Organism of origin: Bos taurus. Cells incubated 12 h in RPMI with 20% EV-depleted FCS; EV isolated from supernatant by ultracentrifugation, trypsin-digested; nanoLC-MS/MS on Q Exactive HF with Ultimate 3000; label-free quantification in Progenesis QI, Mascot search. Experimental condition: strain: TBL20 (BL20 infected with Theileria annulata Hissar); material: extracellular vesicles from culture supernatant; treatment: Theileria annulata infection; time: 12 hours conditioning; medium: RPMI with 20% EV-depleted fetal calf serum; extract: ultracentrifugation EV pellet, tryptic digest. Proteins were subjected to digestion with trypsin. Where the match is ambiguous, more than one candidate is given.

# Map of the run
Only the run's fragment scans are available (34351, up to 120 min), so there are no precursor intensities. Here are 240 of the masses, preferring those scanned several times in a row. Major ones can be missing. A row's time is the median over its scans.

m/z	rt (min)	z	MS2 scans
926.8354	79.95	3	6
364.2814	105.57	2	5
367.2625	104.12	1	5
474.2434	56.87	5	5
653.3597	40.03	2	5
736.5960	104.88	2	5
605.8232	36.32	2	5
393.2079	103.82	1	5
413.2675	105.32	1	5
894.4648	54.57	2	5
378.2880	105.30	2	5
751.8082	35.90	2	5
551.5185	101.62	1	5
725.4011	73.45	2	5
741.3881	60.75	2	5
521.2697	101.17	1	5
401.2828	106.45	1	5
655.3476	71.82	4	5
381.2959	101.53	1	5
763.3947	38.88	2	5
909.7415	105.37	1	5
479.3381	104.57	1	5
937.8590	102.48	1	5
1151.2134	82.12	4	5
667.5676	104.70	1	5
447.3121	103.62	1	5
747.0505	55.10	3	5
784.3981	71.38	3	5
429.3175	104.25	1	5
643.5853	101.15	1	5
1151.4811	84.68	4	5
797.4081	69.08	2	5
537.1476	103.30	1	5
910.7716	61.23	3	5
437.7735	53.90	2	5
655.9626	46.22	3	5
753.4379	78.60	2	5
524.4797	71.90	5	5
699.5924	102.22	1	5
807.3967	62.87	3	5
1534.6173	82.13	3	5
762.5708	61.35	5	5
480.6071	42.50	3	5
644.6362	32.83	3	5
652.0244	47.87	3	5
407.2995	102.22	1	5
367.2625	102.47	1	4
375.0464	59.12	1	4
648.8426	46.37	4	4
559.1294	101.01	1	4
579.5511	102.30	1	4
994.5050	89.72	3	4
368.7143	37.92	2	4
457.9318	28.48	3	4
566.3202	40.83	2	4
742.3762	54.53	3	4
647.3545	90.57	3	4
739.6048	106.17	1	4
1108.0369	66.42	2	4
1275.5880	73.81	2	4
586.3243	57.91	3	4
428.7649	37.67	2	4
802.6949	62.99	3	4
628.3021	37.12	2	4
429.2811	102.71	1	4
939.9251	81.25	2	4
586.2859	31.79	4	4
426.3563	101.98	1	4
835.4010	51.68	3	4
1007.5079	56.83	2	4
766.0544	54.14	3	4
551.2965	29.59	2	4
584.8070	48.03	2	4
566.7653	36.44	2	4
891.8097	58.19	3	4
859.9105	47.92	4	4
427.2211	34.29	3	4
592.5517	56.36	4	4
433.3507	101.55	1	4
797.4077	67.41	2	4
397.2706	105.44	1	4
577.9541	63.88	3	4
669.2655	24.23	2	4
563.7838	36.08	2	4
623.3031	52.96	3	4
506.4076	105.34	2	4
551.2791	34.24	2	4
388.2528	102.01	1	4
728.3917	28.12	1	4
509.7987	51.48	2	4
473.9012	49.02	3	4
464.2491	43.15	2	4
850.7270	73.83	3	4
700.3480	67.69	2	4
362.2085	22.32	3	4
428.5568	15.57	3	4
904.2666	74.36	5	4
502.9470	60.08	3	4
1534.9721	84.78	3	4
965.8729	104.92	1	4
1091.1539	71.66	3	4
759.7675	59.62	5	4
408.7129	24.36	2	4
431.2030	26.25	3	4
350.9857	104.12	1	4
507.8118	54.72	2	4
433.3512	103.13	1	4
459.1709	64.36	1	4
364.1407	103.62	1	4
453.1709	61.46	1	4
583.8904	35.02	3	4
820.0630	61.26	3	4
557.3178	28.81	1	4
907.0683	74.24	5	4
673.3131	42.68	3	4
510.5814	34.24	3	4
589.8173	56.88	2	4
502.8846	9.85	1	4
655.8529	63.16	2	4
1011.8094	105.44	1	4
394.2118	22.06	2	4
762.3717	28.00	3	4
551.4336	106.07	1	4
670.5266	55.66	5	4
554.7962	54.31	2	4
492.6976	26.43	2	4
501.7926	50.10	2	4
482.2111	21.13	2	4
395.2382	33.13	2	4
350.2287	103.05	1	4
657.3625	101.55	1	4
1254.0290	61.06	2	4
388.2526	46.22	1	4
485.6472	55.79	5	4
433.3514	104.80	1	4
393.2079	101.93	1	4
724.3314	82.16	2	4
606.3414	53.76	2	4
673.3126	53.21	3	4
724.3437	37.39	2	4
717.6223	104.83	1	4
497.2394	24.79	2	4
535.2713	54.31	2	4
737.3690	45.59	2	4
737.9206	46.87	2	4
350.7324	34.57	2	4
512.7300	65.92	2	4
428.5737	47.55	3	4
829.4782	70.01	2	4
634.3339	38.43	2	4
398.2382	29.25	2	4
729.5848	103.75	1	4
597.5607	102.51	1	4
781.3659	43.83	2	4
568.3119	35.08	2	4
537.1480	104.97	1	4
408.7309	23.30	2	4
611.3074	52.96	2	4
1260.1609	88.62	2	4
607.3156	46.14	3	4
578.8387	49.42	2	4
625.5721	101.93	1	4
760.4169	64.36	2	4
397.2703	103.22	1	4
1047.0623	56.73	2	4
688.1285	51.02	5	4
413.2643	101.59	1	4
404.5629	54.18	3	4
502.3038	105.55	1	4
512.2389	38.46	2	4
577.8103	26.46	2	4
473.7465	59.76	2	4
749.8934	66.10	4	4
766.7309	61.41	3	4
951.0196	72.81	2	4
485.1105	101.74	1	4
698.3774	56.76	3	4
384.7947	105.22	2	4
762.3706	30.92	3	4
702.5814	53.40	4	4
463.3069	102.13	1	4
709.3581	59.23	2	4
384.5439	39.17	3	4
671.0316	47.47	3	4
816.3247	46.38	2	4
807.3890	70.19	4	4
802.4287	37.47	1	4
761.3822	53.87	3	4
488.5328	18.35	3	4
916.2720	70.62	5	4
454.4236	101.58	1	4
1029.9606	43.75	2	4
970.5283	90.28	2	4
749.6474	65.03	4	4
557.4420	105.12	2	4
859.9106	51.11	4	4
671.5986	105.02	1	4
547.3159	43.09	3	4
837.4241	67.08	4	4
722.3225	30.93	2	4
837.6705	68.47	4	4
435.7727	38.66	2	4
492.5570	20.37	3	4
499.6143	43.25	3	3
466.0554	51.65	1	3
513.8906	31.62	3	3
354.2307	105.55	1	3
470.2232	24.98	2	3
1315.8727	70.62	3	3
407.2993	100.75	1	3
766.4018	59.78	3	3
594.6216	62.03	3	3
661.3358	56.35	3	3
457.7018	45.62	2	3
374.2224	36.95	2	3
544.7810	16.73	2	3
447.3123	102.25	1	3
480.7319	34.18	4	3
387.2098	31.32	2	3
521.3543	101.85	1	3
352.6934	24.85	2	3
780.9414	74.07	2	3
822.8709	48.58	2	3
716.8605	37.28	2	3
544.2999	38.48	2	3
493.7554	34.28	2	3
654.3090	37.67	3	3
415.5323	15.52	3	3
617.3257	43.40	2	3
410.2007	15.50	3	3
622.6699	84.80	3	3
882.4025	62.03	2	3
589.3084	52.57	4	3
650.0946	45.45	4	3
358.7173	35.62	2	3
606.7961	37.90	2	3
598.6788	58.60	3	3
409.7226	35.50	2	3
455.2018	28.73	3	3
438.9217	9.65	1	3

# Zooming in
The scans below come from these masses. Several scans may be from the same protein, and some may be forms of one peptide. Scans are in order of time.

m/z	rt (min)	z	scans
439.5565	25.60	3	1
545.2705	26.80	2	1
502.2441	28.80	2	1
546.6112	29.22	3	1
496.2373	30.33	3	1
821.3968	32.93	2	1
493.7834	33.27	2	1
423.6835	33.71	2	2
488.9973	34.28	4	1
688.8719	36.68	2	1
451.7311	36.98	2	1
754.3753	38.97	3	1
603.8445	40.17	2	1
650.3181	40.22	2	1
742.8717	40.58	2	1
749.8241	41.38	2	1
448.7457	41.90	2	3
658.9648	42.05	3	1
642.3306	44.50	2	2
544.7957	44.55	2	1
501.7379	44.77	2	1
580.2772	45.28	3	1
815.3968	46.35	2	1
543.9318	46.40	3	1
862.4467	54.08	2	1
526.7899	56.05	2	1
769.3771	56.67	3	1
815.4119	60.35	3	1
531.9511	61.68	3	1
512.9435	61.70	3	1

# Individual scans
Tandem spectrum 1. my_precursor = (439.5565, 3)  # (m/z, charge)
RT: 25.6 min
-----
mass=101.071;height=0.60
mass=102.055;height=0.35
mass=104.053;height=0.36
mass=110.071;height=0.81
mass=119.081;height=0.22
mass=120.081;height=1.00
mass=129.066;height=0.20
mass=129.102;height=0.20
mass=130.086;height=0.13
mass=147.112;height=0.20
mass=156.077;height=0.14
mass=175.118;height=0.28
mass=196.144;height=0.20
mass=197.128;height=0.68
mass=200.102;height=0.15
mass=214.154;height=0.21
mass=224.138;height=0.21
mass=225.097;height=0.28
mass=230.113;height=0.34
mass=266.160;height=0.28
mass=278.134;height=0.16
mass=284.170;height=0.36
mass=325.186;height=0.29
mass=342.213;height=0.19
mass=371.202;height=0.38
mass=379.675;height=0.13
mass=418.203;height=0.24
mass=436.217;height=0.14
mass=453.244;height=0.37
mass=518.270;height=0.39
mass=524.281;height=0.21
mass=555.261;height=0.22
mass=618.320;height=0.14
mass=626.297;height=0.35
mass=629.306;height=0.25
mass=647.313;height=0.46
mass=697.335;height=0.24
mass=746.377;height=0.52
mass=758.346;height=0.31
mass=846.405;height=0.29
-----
Hits:
#1 QLTQAQEFSHK - 99%
Protein: Bone marrow stromal antigen 2 type A-1 (bst-2A1, J7M5G6)
Fragment matches:
m/z 120.081: imm. F
m/z 110.071: imm. H
m/z 101.071: a(1)
m/z 647.313: y(5)
m/z 518.270: y(4)
m/z 371.202: y(3)
m/z 453.244: b(4)-H2O
m/z 284.170: y(2)
m/z 102.055: imm. E
m/z 230.113: internal TQ
m/z 758.346: y(6)-NH3
m/z 325.186: b(3)-H2O
m/z 846.405: y(7)
m/z 225.097: internal SH
m/z 629.306: y(5)-H2O
m/z 224.138: b(2)-H2O
m/z 214.154: a(2)
m/z 524.281: b(5)-H2O
m/z 129.102: y(1)-H2O
m/z 147.112: y(1)
m/z 200.102: internal QA
m/z 379.675: y(6)-NH3++
m/z 130.086: y(1)-NH3
Probable co-eluting peptide: KHEAFESDLAAHQDR, charge 4, m/z 439.21; its peaks: y(1) 175.118, b(2) 266.160, y(3) 418.203, y(4) 555.261, y(5) 626.297, y(6) 697.335

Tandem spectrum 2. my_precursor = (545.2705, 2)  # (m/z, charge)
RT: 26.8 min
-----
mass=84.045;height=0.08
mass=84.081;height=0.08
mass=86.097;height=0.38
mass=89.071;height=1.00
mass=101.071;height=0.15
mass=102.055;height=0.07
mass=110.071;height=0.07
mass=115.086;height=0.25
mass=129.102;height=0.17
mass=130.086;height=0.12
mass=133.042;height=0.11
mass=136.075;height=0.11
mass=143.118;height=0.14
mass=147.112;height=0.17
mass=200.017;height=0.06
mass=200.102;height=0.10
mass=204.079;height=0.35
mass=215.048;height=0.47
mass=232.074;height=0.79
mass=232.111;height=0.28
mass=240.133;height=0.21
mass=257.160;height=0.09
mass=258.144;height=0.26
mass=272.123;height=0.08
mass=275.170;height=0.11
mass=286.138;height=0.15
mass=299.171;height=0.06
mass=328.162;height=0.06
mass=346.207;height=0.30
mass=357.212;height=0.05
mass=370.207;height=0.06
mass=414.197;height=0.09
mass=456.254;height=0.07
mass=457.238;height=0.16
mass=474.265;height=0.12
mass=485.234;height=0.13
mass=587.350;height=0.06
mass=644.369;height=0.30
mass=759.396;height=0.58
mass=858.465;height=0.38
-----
Hits:
#1 AC(cam)VDGLQAQK - 99%
Protein: Bone marrow stromal antigen 2 type A-1 (bst-2A1, J7M5G6)
Fragment matches:
m/z 232.074: b(2)
m/z 759.396: y(7)
m/z 858.465: y(8)
m/z 86.097: imm. L/I
m/z 204.079: a(2)
m/z 346.207: y(3)
m/z 644.369: y(6)
m/z 258.144: y(2)-NH3
m/z 147.112: y(1)
m/z 129.102: y(1)-H2O
m/z 457.238: y(4)-NH3
m/z 101.071: imm. Q
m/z 286.138: internal DGL
m/z 474.265: y(4)
m/z 130.086: y(1)-NH3
m/z 133.042: imm. C(cam)
m/z 275.170: y(2)
m/z 200.102: internal QA
m/z 414.197: internal DGLQ
m/z 257.160: y(2)-H2O
m/z 84.081: imm. K-NH3
m/z 272.123: internal VDG
m/z 84.045: imm. Q-NH3
m/z 456.254: y(4)-H2O
m/z 370.207: internal GLQA
m/z 587.350: y(5)
m/z 328.162: internal QAQ
m/z 299.171: internal GLQ

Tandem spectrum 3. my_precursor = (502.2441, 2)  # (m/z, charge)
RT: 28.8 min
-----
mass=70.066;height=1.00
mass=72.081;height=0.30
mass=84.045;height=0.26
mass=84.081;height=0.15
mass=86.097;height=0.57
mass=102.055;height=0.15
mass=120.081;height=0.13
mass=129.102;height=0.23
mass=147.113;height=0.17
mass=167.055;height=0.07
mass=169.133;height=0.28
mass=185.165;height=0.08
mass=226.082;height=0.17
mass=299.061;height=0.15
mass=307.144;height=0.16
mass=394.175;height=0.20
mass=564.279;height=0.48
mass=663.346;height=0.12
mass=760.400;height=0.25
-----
Hits:
#1 ENPVGLSC(cam)K - 99%
Protein: Complement C3 (LOC528040, E1B805)
Fragment matches:
m/z 70.066: imm. P
m/z 86.097: imm. L/I
m/z 564.279: y(5)
m/z 72.081: imm. V
m/z 84.045: imm. E-H2O
m/z 760.400: y(7)
m/z 129.102: y(1)-H2O
m/z 394.175: y(3)
m/z 147.113: y(1)
m/z 226.082: b(2)-H2O
m/z 307.144: y(2)
m/z 84.081: imm. K-NH3
m/z 102.055: a(1)
m/z 663.346: y(6)

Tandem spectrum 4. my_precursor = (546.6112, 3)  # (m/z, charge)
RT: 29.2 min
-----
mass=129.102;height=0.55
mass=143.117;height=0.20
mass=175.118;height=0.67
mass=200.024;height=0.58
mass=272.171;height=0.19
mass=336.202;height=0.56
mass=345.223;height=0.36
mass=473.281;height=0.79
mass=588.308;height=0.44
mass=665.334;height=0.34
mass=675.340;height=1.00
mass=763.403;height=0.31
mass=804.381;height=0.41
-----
Hits:
#1 VVHLAEGGAESDQAVR - 99%
Protein: Protein FAM234A (FAM234A, Q2HJE5)
Fragment matches:
m/z 675.340: y(6)
m/z 473.281: y(4)
m/z 175.118: y(1)
m/z 336.202: b(3)
m/z 588.308: y(5)
m/z 804.381: y(7)
m/z 345.223: y(3)
m/z 763.403: b(8)

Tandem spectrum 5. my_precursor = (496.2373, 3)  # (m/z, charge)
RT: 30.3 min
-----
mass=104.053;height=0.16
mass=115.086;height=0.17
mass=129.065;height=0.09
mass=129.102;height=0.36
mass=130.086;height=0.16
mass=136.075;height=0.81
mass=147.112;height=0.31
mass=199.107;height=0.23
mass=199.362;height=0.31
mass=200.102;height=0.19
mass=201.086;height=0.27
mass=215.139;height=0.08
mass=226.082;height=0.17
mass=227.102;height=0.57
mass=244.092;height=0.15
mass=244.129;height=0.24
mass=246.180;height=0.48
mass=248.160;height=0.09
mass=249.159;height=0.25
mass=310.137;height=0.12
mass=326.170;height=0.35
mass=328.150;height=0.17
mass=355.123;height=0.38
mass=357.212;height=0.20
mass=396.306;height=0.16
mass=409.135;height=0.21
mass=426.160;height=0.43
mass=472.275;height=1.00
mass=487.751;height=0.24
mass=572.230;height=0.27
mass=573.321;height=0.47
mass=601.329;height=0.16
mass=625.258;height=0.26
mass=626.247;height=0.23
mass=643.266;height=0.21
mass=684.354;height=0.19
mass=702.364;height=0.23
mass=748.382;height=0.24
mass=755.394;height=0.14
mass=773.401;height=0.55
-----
Hits:
#1 ENEAQAAAETPEVK - 99%
Protein: Brain acid soluble protein 1 (BASP1, P80724)
Fragment matches:
m/z 472.275: y(4)
m/z 227.102: internal PE
m/z 773.401: y(7)
m/z 246.180: y(2)
m/z 573.321: y(5)
m/z 426.160: b(4)-H2O
m/z 355.123: b(3)-H2O
m/z 129.102: y(1)-H2O
m/z 326.170: internal PEV
m/z 147.112: y(1)
m/z 201.086: internal EA
m/z 572.230: b(5)
m/z 625.258: b(6)-H2O
m/z 702.364: y(6)
m/z 199.107: internal TP
m/z 643.266: b(6)
m/z 357.212: y(3)-H2O
m/z 200.102: internal AQ
m/z 684.354: y(6)-H2O
m/z 226.082: b(2)-H2O
m/z 328.150: internal ETP
m/z 130.086: y(1)-NH3
m/z 244.092: b(2)
m/z 755.394: y(7)-H2O
m/z 310.137: internal ETP-H2O

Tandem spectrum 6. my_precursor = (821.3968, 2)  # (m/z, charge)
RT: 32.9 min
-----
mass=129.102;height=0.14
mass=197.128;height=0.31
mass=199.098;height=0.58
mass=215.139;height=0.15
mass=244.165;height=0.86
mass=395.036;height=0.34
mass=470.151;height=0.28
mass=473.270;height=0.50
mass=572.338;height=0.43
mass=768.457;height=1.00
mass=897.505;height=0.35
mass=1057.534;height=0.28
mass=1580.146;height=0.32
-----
Hits:
#1 ELNNNC(cam)EPVVTQPK - 90%
Protein: Heat shock protein 105 kDa (HSPH1, Q0IIM3)
Fragment matches:
m/z 768.457: y(7)
m/z 244.165: y(2)
m/z 473.270: y(4)
m/z 572.338: y(5)
m/z 897.505: y(8)
m/z 197.128: internal PV
m/z 1057.534: y(9)
m/z 215.139: a(2)
m/z 129.102: y(1)-H2O

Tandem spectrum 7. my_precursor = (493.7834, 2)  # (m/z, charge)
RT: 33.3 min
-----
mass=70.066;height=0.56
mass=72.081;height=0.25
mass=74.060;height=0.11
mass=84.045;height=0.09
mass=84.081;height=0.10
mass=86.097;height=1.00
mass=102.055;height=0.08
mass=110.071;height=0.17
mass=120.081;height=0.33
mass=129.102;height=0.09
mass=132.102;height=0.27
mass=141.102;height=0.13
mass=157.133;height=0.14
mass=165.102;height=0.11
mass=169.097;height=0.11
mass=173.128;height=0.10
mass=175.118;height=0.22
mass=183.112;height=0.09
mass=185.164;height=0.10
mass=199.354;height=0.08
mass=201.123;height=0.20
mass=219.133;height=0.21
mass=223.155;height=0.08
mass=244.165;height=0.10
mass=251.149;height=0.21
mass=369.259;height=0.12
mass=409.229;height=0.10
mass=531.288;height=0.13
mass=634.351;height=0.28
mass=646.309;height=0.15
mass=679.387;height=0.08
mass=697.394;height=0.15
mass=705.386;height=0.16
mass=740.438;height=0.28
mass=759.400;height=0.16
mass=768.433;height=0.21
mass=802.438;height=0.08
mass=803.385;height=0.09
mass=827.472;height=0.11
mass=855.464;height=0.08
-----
Hits:
#1 LAPASALSTR - 90%
Protein: N-acylglucosamine 2-epimerase (RENBP, Q2KIS1)
Fragment matches:
m/z 86.097: imm. L/I
m/z 70.066: imm. P
m/z 634.351: y(6)
m/z 175.118: y(1)
m/z 705.386: y(7)
m/z 157.133: a(2)
m/z 74.060: imm. T
m/z 802.438: y(8)
m/z 855.464: y(9)-H2O

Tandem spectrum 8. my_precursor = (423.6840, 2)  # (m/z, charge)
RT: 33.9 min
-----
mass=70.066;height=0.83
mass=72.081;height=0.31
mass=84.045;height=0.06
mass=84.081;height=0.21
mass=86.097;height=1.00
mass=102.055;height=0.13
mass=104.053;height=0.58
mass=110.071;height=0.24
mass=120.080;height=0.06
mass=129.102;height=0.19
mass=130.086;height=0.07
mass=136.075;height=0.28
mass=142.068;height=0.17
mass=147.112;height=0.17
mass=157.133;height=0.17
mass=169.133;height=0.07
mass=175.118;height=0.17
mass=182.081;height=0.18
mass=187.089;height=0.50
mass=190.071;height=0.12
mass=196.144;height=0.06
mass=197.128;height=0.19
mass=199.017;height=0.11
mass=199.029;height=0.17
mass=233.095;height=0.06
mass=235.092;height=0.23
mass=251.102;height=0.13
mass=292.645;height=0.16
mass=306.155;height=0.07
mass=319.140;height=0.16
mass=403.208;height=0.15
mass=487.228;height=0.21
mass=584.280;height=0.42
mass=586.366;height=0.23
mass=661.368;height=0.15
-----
Hits: not identified

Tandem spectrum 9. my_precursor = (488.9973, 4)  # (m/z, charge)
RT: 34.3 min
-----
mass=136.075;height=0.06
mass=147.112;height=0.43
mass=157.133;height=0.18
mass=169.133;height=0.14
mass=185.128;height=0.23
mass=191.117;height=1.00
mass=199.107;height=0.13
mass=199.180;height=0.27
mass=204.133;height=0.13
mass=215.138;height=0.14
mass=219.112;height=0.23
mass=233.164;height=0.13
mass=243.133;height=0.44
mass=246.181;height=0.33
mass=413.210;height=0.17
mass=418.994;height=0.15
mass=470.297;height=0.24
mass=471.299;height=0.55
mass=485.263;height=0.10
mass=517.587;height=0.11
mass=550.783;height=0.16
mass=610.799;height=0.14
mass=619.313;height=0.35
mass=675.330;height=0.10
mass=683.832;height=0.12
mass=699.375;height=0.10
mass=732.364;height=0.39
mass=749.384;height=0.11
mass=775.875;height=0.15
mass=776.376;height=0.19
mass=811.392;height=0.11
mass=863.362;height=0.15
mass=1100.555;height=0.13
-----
Hits:
#1 AFLASPEHMNRPINGNGK - 99%
Protein: Glutathione S-transferase P (GSTP1, P28801)
Fragment matches:
m/z 191.117: a(2)
m/z 147.112: y(1)
m/z 732.364: y(13)++
m/z 619.313: y(11)++
m/z 185.128: internal LA
m/z 219.112: b(2)
m/z 776.376: y(14)++ isotope
m/z 157.133: internal LA-CO
m/z 413.210: y(11)+++
m/z 550.783: y(10)++
m/z 775.875: y(14)++
m/z 610.799: y(11)-NH3++
m/z 1100.555: y(10)
m/z 204.133: y(2)
m/z 683.832: y(12)++
m/z 811.392: y(15)++
m/z 517.587: y(14)+++
m/z 699.375: y(7)
m/z 485.263: y(9)++

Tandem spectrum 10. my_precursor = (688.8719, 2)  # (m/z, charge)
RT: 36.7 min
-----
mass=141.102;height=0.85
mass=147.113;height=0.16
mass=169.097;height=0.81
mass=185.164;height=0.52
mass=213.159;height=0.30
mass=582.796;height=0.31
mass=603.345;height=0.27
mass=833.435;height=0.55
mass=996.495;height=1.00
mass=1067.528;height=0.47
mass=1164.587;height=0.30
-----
Hits:
#1 IVPAYTEQSQIK - 99%
Protein: Gamma-secretase subunit PEN-2 (PSENEN, Q5G235)
Fragment matches:
m/z 996.495: y(8)
m/z 141.102: internal PA-CO
m/z 169.097: internal PA
m/z 833.435: y(7)
m/z 185.164: a(2)
m/z 1067.528: y(9)
m/z 582.796: y(10)++
m/z 213.159: b(2)
m/z 1164.587: y(10)
m/z 603.345: y(5)
m/z 147.113: y(1)

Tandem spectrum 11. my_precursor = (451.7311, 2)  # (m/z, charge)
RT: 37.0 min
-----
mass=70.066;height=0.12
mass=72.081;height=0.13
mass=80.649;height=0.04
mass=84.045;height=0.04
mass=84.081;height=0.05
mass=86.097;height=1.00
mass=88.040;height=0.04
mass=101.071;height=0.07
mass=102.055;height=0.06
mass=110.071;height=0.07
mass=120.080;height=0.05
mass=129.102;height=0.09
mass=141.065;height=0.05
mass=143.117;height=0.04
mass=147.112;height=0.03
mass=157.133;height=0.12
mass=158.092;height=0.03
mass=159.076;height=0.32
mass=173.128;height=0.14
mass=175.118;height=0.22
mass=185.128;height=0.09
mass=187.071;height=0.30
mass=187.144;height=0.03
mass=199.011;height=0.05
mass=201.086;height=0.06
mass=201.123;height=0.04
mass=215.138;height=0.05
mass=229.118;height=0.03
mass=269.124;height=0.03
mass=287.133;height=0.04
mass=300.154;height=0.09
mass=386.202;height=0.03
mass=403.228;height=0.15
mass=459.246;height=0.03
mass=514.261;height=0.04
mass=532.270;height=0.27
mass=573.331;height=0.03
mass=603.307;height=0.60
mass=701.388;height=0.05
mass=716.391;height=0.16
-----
Hits:
#1 DALAEVER - 99%
Protein: Bone marrow stromal antigen 2 type A-1 (bst-2A1, J7M5G6)
Fragment matches:
m/z 86.097: imm. L/I
m/z 603.307: y(5)
m/z 159.076: a(2)
m/z 187.071: b(2)
m/z 532.270: y(4)
m/z 175.118: y(1)
m/z 716.391: y(6)
m/z 403.228: y(3)
m/z 72.081: imm. V
m/z 157.133: internal AL-CO
m/z 185.128: internal AL
m/z 300.154: b(3)
m/z 102.055: imm. E
m/z 201.086: internal AE
m/z 88.040: a(1)
m/z 287.133: y(2)-NH3
m/z 84.045: imm. E-H2O
m/z 201.123: internal EV-CO
m/z 514.261: y(4)-H2O
m/z 386.202: y(3)-NH3
m/z 158.092: y(1)-NH3
m/z 229.118: internal EV

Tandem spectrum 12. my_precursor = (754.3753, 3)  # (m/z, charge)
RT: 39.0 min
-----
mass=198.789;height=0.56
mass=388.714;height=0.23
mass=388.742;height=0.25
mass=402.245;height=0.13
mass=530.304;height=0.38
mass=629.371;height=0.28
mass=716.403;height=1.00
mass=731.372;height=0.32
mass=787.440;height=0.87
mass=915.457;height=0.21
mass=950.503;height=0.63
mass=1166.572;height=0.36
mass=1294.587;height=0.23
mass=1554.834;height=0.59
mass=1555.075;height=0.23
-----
Hits:
#1 QPAPKPEPSYSEYASVQVQR - 90%
Protein: Tyrosine-protein phosphatase non-receptor type substrate 1 (SIRPA, O46631)
Fragment matches:
m/z 716.403: y(6)
m/z 787.440: y(7)
m/z 950.503: y(8)
m/z 530.304: y(4)
m/z 1166.572: y(10)
m/z 731.372: b(7)-NH3
m/z 629.371: y(5)
m/z 1294.587: b(12)-NH3
m/z 915.457: b(9)-NH3
m/z 402.245: y(3)

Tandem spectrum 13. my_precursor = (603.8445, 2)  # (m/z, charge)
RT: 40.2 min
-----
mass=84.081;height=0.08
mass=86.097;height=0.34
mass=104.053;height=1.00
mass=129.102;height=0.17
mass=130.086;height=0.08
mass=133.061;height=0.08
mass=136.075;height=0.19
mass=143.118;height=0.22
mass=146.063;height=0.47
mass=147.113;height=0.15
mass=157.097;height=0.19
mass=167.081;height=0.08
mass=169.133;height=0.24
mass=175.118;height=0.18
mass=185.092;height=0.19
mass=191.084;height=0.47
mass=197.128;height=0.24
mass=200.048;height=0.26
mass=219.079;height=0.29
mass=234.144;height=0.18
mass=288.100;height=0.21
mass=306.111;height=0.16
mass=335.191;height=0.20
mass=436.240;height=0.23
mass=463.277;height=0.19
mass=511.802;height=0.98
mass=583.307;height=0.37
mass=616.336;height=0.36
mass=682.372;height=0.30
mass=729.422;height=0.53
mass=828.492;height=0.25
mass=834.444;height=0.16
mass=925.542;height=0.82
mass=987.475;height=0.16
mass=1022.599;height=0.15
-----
Hits:
#1 PSPPVLSGPTVR - 99%
Protein: Tyrosine-protein phosphatase non-receptor type substrate 1 (SIRPA, O46631)
Fragment matches:
m/z 511.802: y(10)++
m/z 925.542: y(9)
m/z 729.422: y(7)
m/z 616.336: y(6)
m/z 86.097: imm. L/I
m/z 828.492: y(8)
m/z 197.128: internal PV
m/z 169.133: internal PV-CO
m/z 157.097: a(2)
m/z 185.092: b(2)
m/z 463.277: y(9)++
m/z 175.118: y(1)
m/z 1022.599: y(10)
m/z 167.081: b(2)-H2O

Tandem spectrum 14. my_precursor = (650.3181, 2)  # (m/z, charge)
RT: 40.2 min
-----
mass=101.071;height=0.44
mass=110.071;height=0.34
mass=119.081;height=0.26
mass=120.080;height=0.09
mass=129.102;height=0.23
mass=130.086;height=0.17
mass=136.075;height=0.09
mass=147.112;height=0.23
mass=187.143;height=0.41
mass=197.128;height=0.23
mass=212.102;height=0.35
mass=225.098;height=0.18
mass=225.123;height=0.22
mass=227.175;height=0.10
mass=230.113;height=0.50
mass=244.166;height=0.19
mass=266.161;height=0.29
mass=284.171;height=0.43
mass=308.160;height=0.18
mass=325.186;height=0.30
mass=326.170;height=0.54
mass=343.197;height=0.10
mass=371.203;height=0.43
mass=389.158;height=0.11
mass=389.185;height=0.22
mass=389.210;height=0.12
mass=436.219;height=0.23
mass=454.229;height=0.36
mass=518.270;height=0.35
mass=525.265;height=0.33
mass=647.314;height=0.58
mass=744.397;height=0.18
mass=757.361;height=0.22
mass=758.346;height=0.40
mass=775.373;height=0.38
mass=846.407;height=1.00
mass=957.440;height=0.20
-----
Compared with scan 1, this peptide measures about 17.03 Da lighter. The peaks in common include scan 1's y(1), y(2), y(3), y(4), y(5) and y(7).
Hits:
#1 (pyro)-QLTQAQEFSHK - 99%
Protein: Bone marrow stromal antigen 2 type A-1 (bst-2A1, J7M5G6)
Fragment matches:
m/z 846.407: y(7)
m/z 647.314: y(5)
m/z 326.170: b(3)
m/z 230.113: internal TQ
m/z 101.071: imm. Q
m/z 371.203: y(3)
m/z 284.171: y(2)
m/z 758.346: y(6)-NH3
m/z 775.373: y(6)
m/z 454.229: b(4)
m/z 212.102: internal TQ-H2O
m/z 518.270: y(4)
m/z 110.071: imm. H
m/z 525.265: b(5)
m/z 325.186: internal LTQ-H2O
m/z 266.161: y(2)-H2O
m/z 197.128: a(2)
m/z 129.102: y(1)-H2O
m/z 436.219: b(4)-H2O
m/z 147.112: y(1)
m/z 225.123: b(2)
m/z 757.361: y(6)-H2O
m/z 957.440: y(8)-NH3
m/z 225.098: internal SH
m/z 308.160: b(3)-H2O
m/z 130.086: y(1)-NH3
m/z 343.197: internal LTQ
m/z 120.080: imm. F

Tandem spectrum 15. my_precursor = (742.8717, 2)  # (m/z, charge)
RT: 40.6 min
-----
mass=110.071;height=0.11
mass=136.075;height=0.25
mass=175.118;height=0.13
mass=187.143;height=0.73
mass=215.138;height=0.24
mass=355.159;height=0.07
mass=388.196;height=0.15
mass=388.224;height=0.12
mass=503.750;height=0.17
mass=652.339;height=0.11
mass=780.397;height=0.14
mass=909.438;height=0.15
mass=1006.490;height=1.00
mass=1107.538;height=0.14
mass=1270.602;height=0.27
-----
Hits:
#1 TIYTPEQSVQYR - 99%
Protein: Complement C3 (LOC528040, E1B805)
Fragment matches:
m/z 1006.490: y(8)
m/z 187.143: a(2)
m/z 1270.602: y(10)
m/z 136.075: imm. Y
m/z 215.138: b(2)
m/z 503.750: y(8)++
m/z 909.438: y(7)
m/z 1107.538: y(9)
m/z 780.397: y(6)
m/z 175.118: y(1)
m/z 652.339: y(5)
m/z 355.159: internal PEQ

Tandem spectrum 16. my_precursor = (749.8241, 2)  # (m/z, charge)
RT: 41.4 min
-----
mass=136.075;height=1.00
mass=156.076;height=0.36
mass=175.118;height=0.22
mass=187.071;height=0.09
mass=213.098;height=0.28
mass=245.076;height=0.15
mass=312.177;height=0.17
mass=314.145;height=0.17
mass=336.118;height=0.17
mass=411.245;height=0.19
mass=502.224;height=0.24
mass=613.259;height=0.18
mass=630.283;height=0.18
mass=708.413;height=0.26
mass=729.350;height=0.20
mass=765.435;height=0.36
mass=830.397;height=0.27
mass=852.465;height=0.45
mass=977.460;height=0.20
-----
Hits:
#1 YGDGEFTVQSTTGH - 99%
Protein: Heterogeneous nuclear ribonucleoprotein F (HNRNPF, Q5E9J1)
Fragment matches:
m/z 136.075: imm. Y
m/z 156.076: y(1)
m/z 213.098: y(2)
m/z 830.397: y(8)
m/z 502.224: y(5)
m/z 977.460: y(9)
m/z 729.350: y(7)
m/z 630.283: y(6)
m/z 613.259: y(6)-NH3
m/z 336.118: b(3)
m/z 314.145: y(3)
m/z 187.071: internal GE

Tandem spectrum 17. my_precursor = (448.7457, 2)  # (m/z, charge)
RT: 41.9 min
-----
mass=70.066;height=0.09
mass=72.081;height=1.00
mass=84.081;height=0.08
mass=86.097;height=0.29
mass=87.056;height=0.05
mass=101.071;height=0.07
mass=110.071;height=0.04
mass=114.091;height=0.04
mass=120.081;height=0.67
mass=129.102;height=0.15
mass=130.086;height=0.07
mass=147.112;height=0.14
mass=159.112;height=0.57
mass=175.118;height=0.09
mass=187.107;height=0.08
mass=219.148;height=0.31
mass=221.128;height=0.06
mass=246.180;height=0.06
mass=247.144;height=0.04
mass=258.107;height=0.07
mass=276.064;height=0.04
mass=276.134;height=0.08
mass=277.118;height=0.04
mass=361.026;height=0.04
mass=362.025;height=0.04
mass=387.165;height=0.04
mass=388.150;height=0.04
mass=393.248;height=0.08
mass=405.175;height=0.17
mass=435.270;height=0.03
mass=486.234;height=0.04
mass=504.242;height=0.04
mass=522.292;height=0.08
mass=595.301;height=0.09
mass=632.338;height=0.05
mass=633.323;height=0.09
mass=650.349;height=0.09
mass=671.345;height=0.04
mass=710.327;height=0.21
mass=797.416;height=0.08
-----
Hits: unknown

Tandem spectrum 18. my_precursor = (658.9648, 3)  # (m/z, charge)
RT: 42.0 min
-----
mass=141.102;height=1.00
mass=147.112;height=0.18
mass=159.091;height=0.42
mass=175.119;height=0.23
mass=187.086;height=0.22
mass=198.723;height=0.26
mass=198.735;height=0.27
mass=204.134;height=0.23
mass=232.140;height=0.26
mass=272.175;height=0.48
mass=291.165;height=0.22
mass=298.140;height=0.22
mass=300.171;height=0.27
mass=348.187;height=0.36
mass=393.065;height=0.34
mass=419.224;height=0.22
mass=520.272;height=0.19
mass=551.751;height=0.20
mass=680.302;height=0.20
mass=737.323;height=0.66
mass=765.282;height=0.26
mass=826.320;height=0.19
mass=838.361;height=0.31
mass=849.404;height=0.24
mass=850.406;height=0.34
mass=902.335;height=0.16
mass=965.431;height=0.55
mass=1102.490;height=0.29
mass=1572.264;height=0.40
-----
Hits:
#1 IWDTVEEHDIGC(cam)TAGSGK - 99%
Protein: Complement C3 (LOC528040, E1B805)
Fragment matches:
m/z 737.323: y(8)
m/z 965.431: y(10)
m/z 272.175: a(2)
m/z 159.091: imm. W
m/z 348.187: y(4)
m/z 850.406: y(9)
m/z 838.361: y(16)++
m/z 1102.490: y(11)
m/z 300.171: b(2)
m/z 204.134: y(2)
m/z 419.224: y(5)
m/z 291.165: y(3)
m/z 551.751: y(11)++
m/z 680.302: y(7)
m/z 520.272: y(6)
m/z 147.112: y(1)

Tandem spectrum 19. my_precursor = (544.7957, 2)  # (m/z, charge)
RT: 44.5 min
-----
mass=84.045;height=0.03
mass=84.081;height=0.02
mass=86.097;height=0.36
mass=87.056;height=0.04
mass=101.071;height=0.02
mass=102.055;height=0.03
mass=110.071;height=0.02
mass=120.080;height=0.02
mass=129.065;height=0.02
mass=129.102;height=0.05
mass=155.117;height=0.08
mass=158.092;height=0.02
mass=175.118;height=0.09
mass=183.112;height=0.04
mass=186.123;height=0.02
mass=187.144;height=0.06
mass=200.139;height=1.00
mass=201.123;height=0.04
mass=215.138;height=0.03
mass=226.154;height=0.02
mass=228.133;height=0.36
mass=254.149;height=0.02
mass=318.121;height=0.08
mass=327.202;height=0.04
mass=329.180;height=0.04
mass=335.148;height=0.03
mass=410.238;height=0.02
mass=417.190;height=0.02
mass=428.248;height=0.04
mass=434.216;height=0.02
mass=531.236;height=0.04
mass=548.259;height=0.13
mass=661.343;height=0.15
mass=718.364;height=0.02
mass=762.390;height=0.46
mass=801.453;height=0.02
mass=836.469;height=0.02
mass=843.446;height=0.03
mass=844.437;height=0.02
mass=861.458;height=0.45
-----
Hits:
#1 VQVTDTNRR - 40%
Protein: Exocyst complex component (EXOC6, F1N005), if the peptide is right
Fragment matches:
m/z 200.139: a(2)
m/z 762.390: y(6)
m/z 861.458: y(7)
m/z 228.133: b(2)
m/z 661.343: y(5)
m/z 175.118: y(1)
m/z 327.202: b(3)
m/z 87.056: imm. N
m/z 201.123: internal VT
m/z 428.248: b(4)
m/z 329.180: internal QVT
m/z 183.112: internal VT-H2O
m/z 84.045: imm. Q-NH3
m/z 843.446: y(7)-H2O
m/z 101.071: imm. Q
m/z 410.238: b(4)-H2O
m/z 158.092: y(1)-NH3
m/z 844.437: y(7)-NH3

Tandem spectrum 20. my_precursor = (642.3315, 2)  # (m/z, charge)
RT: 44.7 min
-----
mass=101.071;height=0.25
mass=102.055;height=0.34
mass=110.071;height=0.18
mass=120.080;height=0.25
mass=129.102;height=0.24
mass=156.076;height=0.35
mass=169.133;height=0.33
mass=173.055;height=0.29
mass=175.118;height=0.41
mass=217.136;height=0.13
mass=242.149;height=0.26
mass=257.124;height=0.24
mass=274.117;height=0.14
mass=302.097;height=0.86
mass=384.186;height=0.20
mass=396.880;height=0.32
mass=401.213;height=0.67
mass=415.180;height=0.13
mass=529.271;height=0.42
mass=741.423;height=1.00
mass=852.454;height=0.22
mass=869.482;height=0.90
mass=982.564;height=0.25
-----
Hits:
#1 DGELQVIQPER - 99%
Protein: Tyrosine-protein phosphatase non-receptor type substrate 1 (SIRPA, O46631)
Fragment matches:
m/z 741.423: y(6)
m/z 869.482: y(7)
m/z 302.097: b(3)
m/z 401.213: y(3)
m/z 529.271: y(4)
m/z 175.118: y(1)
m/z 102.055: imm. E
m/z 173.055: b(2)
m/z 242.149: internal LQ
m/z 982.564: y(8)
m/z 101.071: imm. Q
m/z 852.454: y(7)-NH3
m/z 384.186: y(3)-NH3
m/z 415.180: b(4)

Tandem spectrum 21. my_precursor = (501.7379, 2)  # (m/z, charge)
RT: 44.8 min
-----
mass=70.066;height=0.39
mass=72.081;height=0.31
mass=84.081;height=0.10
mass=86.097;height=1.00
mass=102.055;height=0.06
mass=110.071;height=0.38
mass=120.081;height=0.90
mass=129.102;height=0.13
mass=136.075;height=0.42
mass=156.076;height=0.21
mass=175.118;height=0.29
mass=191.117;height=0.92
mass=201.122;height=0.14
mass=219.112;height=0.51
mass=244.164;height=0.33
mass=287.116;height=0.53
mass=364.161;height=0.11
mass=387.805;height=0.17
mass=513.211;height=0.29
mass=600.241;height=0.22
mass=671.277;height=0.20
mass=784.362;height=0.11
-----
Hits:
#1 AFLASPEHM - 99%
Protein: Glutathione S-transferase P (GSTP1, P28801)
Fragment matches:
m/z 86.097: imm. L/I
m/z 191.117: a(2)
m/z 120.081: imm. F
m/z 287.116: y(2)
m/z 219.112: b(2)
m/z 70.066: imm. P
m/z 110.071: imm. H
m/z 513.211: y(4)
m/z 600.241: y(5)
m/z 671.277: y(6)
m/z 784.362: y(7)
m/z 364.161: internal PEH
m/z 102.055: imm. E

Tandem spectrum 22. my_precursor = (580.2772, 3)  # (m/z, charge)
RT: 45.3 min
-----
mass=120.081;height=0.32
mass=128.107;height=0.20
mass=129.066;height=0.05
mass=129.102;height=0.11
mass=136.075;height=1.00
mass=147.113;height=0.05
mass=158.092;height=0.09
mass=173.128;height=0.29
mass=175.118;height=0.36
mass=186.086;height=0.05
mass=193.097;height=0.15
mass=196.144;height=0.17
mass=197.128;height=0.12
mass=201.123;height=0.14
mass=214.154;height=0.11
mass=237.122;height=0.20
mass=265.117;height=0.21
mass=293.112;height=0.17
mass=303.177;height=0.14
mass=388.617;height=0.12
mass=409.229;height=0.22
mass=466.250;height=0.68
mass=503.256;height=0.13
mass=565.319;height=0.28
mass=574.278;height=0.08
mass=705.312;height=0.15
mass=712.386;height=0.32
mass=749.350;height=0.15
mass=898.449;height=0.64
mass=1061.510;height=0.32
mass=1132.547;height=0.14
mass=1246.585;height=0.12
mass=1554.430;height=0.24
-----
Hits:
#1 VTYENAYGEFVGPHR - 99%
Protein: Thioredoxin reductase 1, cytoplasmic (TXNRD1, O62768)
Fragment matches:
m/z 136.075: imm. Y
m/z 466.250: y(4)
m/z 898.449: y(8)
m/z 175.118: y(1)
m/z 120.081: imm. F
m/z 1061.510: y(9)
m/z 712.386: y(6)
m/z 173.128: a(2)
m/z 565.319: y(5)
m/z 409.229: y(3)
m/z 265.117: internal TY
m/z 237.122: internal TY-CO
m/z 293.112: internal YE
m/z 201.123: b(2)
m/z 1132.547: y(10)
m/z 1246.585: y(11)
m/z 158.092: y(1)-NH3
m/z 574.278: precursor-H2O+++
m/z 186.086: internal NA

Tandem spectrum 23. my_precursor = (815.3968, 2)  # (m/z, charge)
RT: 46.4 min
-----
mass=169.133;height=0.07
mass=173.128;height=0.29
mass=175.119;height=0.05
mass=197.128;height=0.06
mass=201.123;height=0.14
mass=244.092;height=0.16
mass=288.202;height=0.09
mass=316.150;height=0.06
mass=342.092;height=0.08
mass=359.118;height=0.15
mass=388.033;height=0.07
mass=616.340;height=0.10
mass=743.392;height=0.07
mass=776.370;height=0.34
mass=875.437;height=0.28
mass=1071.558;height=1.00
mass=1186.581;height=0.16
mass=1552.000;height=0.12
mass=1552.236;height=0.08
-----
Hits:
#1 SLDQDPVVC(cam)AQEIR - 99%
Protein: Heat shock protein 105 kDa (HSPH1, Q0IIM3)
Fragment matches:
m/z 1071.558: y(9)
m/z 776.370: y(6)
m/z 173.128: a(2)
m/z 875.437: y(7)
m/z 1186.581: y(10)
m/z 244.092: internal DQ
m/z 359.118: internal DQD
m/z 201.123: b(2)
m/z 616.340: y(5)
m/z 288.202: y(2)
m/z 169.133: internal PV-CO
m/z 197.128: internal PV
m/z 316.150: b(3)
m/z 175.119: y(1)

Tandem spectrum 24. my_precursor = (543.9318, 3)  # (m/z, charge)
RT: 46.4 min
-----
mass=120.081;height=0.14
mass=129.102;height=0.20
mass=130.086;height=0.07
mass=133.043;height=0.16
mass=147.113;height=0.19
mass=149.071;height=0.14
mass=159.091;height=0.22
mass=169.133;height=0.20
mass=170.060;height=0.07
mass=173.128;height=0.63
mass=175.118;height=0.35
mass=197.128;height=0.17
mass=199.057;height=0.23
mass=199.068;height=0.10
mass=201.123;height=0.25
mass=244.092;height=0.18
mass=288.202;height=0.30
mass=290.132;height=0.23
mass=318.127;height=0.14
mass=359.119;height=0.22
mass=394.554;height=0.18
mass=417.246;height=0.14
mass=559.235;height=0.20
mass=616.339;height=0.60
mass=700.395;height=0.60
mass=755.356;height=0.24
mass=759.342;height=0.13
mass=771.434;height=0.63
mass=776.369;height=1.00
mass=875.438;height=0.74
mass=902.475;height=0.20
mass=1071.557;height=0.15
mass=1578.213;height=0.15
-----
The same neutral mass as scan 23, at another charge and at about the same time. The peaks in common include scan 23's b(2), y(1), y(2), y(5), y(6), y(7) and y(9).
Hits:
#1 SLDQDPVVC(cam)AQEIR - 99%
Protein: Heat shock protein 105 kDa (HSPH1, Q0IIM3)
Fragment matches:
m/z 776.369: y(6)
m/z 875.438: y(7)
m/z 173.128: a(2)
m/z 616.339: y(5)
m/z 175.118: y(1)
m/z 288.202: y(2)
m/z 201.123: b(2)
m/z 755.356: b(7)
m/z 359.119: internal DQD
m/z 169.133: internal PV-CO
m/z 559.235: b(5)
m/z 244.092: internal DQ
m/z 197.128: internal PV
m/z 133.043: imm. C(cam)
m/z 1071.557: y(9)
m/z 417.246: y(3)
m/z 759.342: y(6)-NH3

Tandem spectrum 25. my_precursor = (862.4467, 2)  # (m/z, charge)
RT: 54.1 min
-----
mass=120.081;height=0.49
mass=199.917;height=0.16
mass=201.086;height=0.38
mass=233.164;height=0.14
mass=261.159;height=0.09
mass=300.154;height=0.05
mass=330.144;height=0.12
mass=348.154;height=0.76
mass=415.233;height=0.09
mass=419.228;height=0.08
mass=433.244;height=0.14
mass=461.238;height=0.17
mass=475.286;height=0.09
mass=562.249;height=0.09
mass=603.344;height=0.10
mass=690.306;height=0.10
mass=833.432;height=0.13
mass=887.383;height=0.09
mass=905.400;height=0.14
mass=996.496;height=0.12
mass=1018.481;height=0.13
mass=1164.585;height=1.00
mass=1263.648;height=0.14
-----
Compared with scan 10, this peptide measures about 347.15 Da heavier. The peaks in common include scan 10's y(5), y(7), y(8) and y(10).
Hits:
#1 EAFIVPAYTEQSQIK - 99%
Protein: Gamma-secretase subunit PEN-2 (PSENEN, Q5G235)
Fragment matches:
m/z 1164.585: y(10)
m/z 348.154: b(3)
m/z 120.081: imm. F
m/z 201.086: b(2)
m/z 461.238: b(4)
m/z 1263.648: y(11)
m/z 433.244: a(4)
m/z 233.164: internal FI-CO
m/z 833.432: y(7)
m/z 330.144: b(3)-H2O
m/z 996.496: y(8)
m/z 690.306: internal PAYTEQ
m/z 603.344: y(5)
m/z 475.286: y(4)
m/z 562.249: internal PAYTE
m/z 261.159: internal FI

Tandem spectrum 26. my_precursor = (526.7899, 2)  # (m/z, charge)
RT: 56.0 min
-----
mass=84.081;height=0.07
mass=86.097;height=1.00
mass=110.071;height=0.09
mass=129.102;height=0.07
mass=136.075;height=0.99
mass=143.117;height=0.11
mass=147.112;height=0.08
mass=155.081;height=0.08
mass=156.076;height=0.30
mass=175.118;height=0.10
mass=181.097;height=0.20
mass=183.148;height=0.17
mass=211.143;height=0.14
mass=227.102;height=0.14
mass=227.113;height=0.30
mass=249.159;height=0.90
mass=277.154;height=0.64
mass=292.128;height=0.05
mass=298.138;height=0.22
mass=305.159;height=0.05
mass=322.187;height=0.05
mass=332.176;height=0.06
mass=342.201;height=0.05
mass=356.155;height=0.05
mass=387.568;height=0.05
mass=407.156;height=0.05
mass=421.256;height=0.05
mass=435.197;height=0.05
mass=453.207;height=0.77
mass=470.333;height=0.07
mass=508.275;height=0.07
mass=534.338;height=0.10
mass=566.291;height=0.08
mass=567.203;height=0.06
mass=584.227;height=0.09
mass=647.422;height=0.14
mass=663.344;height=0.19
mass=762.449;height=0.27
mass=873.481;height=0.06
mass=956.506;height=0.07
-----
Hits:
#1 IYIPLPEAH - 99%
Protein: Vacuolar protein sorting-associated protein 4B (VPS4B, Q0VD48)
Fragment matches:
m/z 86.097: imm. L/I
m/z 136.075: imm. Y
m/z 249.159: a(2)
m/z 453.207: y(4)
m/z 277.154: b(2)
m/z 156.076: y(1)
m/z 227.113: y(2)
m/z 298.138: internal PEA
m/z 663.344: y(6)
m/z 183.148: internal IP-CO
m/z 211.143: internal IP
m/z 227.102: internal PE
m/z 110.071: imm. H
m/z 566.291: y(5)
m/z 508.275: internal PLPEA
m/z 332.176: y(6)++
m/z 435.197: y(4)-H2O
m/z 356.155: y(3)

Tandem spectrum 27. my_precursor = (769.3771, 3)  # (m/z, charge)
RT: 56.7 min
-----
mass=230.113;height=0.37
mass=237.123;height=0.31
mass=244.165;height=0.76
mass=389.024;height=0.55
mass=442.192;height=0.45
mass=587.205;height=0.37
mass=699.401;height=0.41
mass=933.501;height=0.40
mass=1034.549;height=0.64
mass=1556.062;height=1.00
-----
Hits:
#1 ETTQIQDNNDITYADLNLPK - 60%
Protein: Tyrosine-protein phosphatase non-receptor type substrate 1 (SIRPA, O46631), if the peptide is right
Fragment matches:
m/z 244.165: y(2)
m/z 1034.549: y(9)
m/z 442.192: b(4)-H2O
m/z 699.401: y(6)
m/z 933.501: y(8)
m/z 230.113: internal TQ

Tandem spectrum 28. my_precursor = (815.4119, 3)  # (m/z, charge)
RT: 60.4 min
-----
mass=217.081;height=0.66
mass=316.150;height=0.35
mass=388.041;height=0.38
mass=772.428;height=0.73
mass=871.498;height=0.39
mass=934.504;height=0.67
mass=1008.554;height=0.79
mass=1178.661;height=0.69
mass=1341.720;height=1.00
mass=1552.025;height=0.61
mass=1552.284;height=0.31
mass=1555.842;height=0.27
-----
Hits:
#1 TDVC(cam)TPGGTTIYGLHVLEQGGLR - 90%
Protein: Pyrroline-5-carboxylate reductase 3 (PYCR3, Q58D08)
Fragment matches:
m/z 1341.720: y(12)
m/z 1008.554: y(9)
m/z 772.428: y(7)
m/z 1178.661: y(11)
m/z 934.504: y(18)++
m/z 217.081: b(2)
m/z 871.498: y(8)
m/z 316.150: b(3)
m/z 1555.842: y(14)

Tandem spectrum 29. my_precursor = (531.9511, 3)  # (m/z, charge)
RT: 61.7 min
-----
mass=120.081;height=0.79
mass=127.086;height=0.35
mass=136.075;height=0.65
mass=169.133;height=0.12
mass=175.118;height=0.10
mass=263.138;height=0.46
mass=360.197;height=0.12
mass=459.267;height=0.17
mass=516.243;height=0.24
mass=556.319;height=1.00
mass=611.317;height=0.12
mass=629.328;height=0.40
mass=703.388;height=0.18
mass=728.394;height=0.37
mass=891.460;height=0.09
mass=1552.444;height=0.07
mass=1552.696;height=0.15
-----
Hits:
#1 (cam)-PPYTIVYFPVQGR - 70%
Protein: Glutathione S-transferase P (GSTP1, P28801), if the peptide is right
Fragment matches:
m/z 556.319: y(5)
m/z 120.081: imm. F
m/z 136.075: imm. Y
m/z 263.138: internal VY
m/z 629.328: b(5)
m/z 728.394: b(6)
m/z 127.086: a(1)
m/z 516.243: b(4)
m/z 703.388: y(6)
m/z 459.267: y(4)
m/z 611.317: b(5)-H2O
m/z 360.197: y(3)
m/z 175.118: y(1)
m/z 891.460: b(7)

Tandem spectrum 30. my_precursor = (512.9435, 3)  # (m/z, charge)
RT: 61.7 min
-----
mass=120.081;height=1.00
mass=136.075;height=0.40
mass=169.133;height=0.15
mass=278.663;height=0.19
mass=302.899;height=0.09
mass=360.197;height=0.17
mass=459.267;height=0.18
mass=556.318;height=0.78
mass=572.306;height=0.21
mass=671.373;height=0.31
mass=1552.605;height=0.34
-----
Hits:
#1 PPYTIVYFPVQGR - 90%
Protein: Glutathione S-transferase P (GSTP1, P28801)
Fragment matches:
m/z 120.081: imm. F
m/z 556.318: y(5)
m/z 136.075: imm. Y
m/z 671.373: b(6)
m/z 572.306: b(5)
m/z 278.663: y(5)++
m/z 459.267: y(4)
m/z 360.197: y(3)

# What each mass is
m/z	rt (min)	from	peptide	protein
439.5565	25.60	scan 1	QLTQAQEFSHK	bst-2A1
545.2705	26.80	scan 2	AC(cam)VDGLQAQK	bst-2A1
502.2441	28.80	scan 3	ENPVGLSC(cam)K	Complement C3 (E1B805)
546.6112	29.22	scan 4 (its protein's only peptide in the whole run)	VVHLAEGGAESDQAVR	FAM234A (rests on one peptide)
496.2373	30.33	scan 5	ENEAQAAAETPEVK	BASP1
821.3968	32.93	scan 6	ELNNNC(cam)EPVVTQPK	HSPH1
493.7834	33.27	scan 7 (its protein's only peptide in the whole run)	LAPASALSTR	RENBP (rests on one peptide)
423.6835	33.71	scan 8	unknown	-
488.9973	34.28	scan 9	AFLASPEHMNRPINGNGK	GSTP1
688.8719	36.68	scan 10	IVPAYTEQSQIK	PSENEN
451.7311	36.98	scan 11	DALAEVER	bst-2A1
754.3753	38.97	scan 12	QPAPKPEPSYSEYASVQVQR	SIRPA
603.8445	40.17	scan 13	PSPPVLSGPTVR	SIRPA
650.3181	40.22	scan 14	(pyro)-QLTQAQEFSHK	bst-2A1
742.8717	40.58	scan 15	TIYTPEQSVQYR	Complement C3 (E1B805)
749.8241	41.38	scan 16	YGDGEFTVQSTTGH	HNRNPF
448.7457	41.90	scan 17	unknown	-
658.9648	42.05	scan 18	IWDTVEEHDIGC(cam)TAGSGK	Complement C3 (E1B805)
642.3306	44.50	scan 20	DGELQVIQPER	SIRPA
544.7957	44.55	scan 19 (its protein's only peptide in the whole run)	VQVTDTNRR (only a guess)	EXOC6, if the peptide is right (rests on one peptide)
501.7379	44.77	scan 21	AFLASPEHM	GSTP1
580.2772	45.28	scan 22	VTYENAYGEFVGPHR	TXNRD1
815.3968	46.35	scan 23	SLDQDPVVC(cam)AQEIR	HSPH1
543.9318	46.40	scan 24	SLDQDPVVC(cam)AQEIR	HSPH1
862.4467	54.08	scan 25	EAFIVPAYTEQSQIK	PSENEN
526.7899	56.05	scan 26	IYIPLPEAH	VPS4B
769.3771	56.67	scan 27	ETTQIQDNNDITYADLNLPK (uncertain)	SIRPA, if the peptide is right
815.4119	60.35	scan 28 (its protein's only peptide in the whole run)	TDVC(cam)TPGGTTIYGLHVLEQGGLR	PYCR3 (rests on one peptide)
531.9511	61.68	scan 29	(cam)-PPYTIVYFPVQGR (uncertain)	GSTP1, if the peptide is right
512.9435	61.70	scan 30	PPYTIVYFPVQGR	GSTP1

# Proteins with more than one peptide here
- Scans 1, 2, 11 and 14: 3 peptides of Bone marrow stromal antigen 2 type A-1 (bst-2A1, J7M5G6). These scans cover residues 61-70, 82-92 and 134-141 of its 175 residues.
- Scans 3, 15 and 18: 3 peptides of Complement C3 (LOC528040, E1B805). These scans cover residues 144-155, 615-632 and 703-711 of its 1662 residues.
- Scans 6, 23 and 24: 2 peptides of Heat shock protein 105 kDa (HSPH1, Q0IIM3). These scans cover residues 774-787 and 792-805 of its 859 residues.
- Scans 9, 21 and 30: 3 peptides of Glutathione S-transferase P (GSTP1, P28801). These scans cover residues 2-14 and 192-209 of its 210 residues. Scan 29 may belong here too.
- Scans 10 and 25: 2 peptides of Gamma-secretase subunit PEN-2 (PSENEN, Q5G235). These scans cover residues 40-54 of its 101 residues.
- Scans 12, 13 and 20: 3 peptides of Tyrosine-protein phosphatase non-receptor type substrate 1 (SIRPA, O46631). These scans cover residues 31-41, 148-159 and 486-505 of its 506 residues. Scan 27 may belong here too.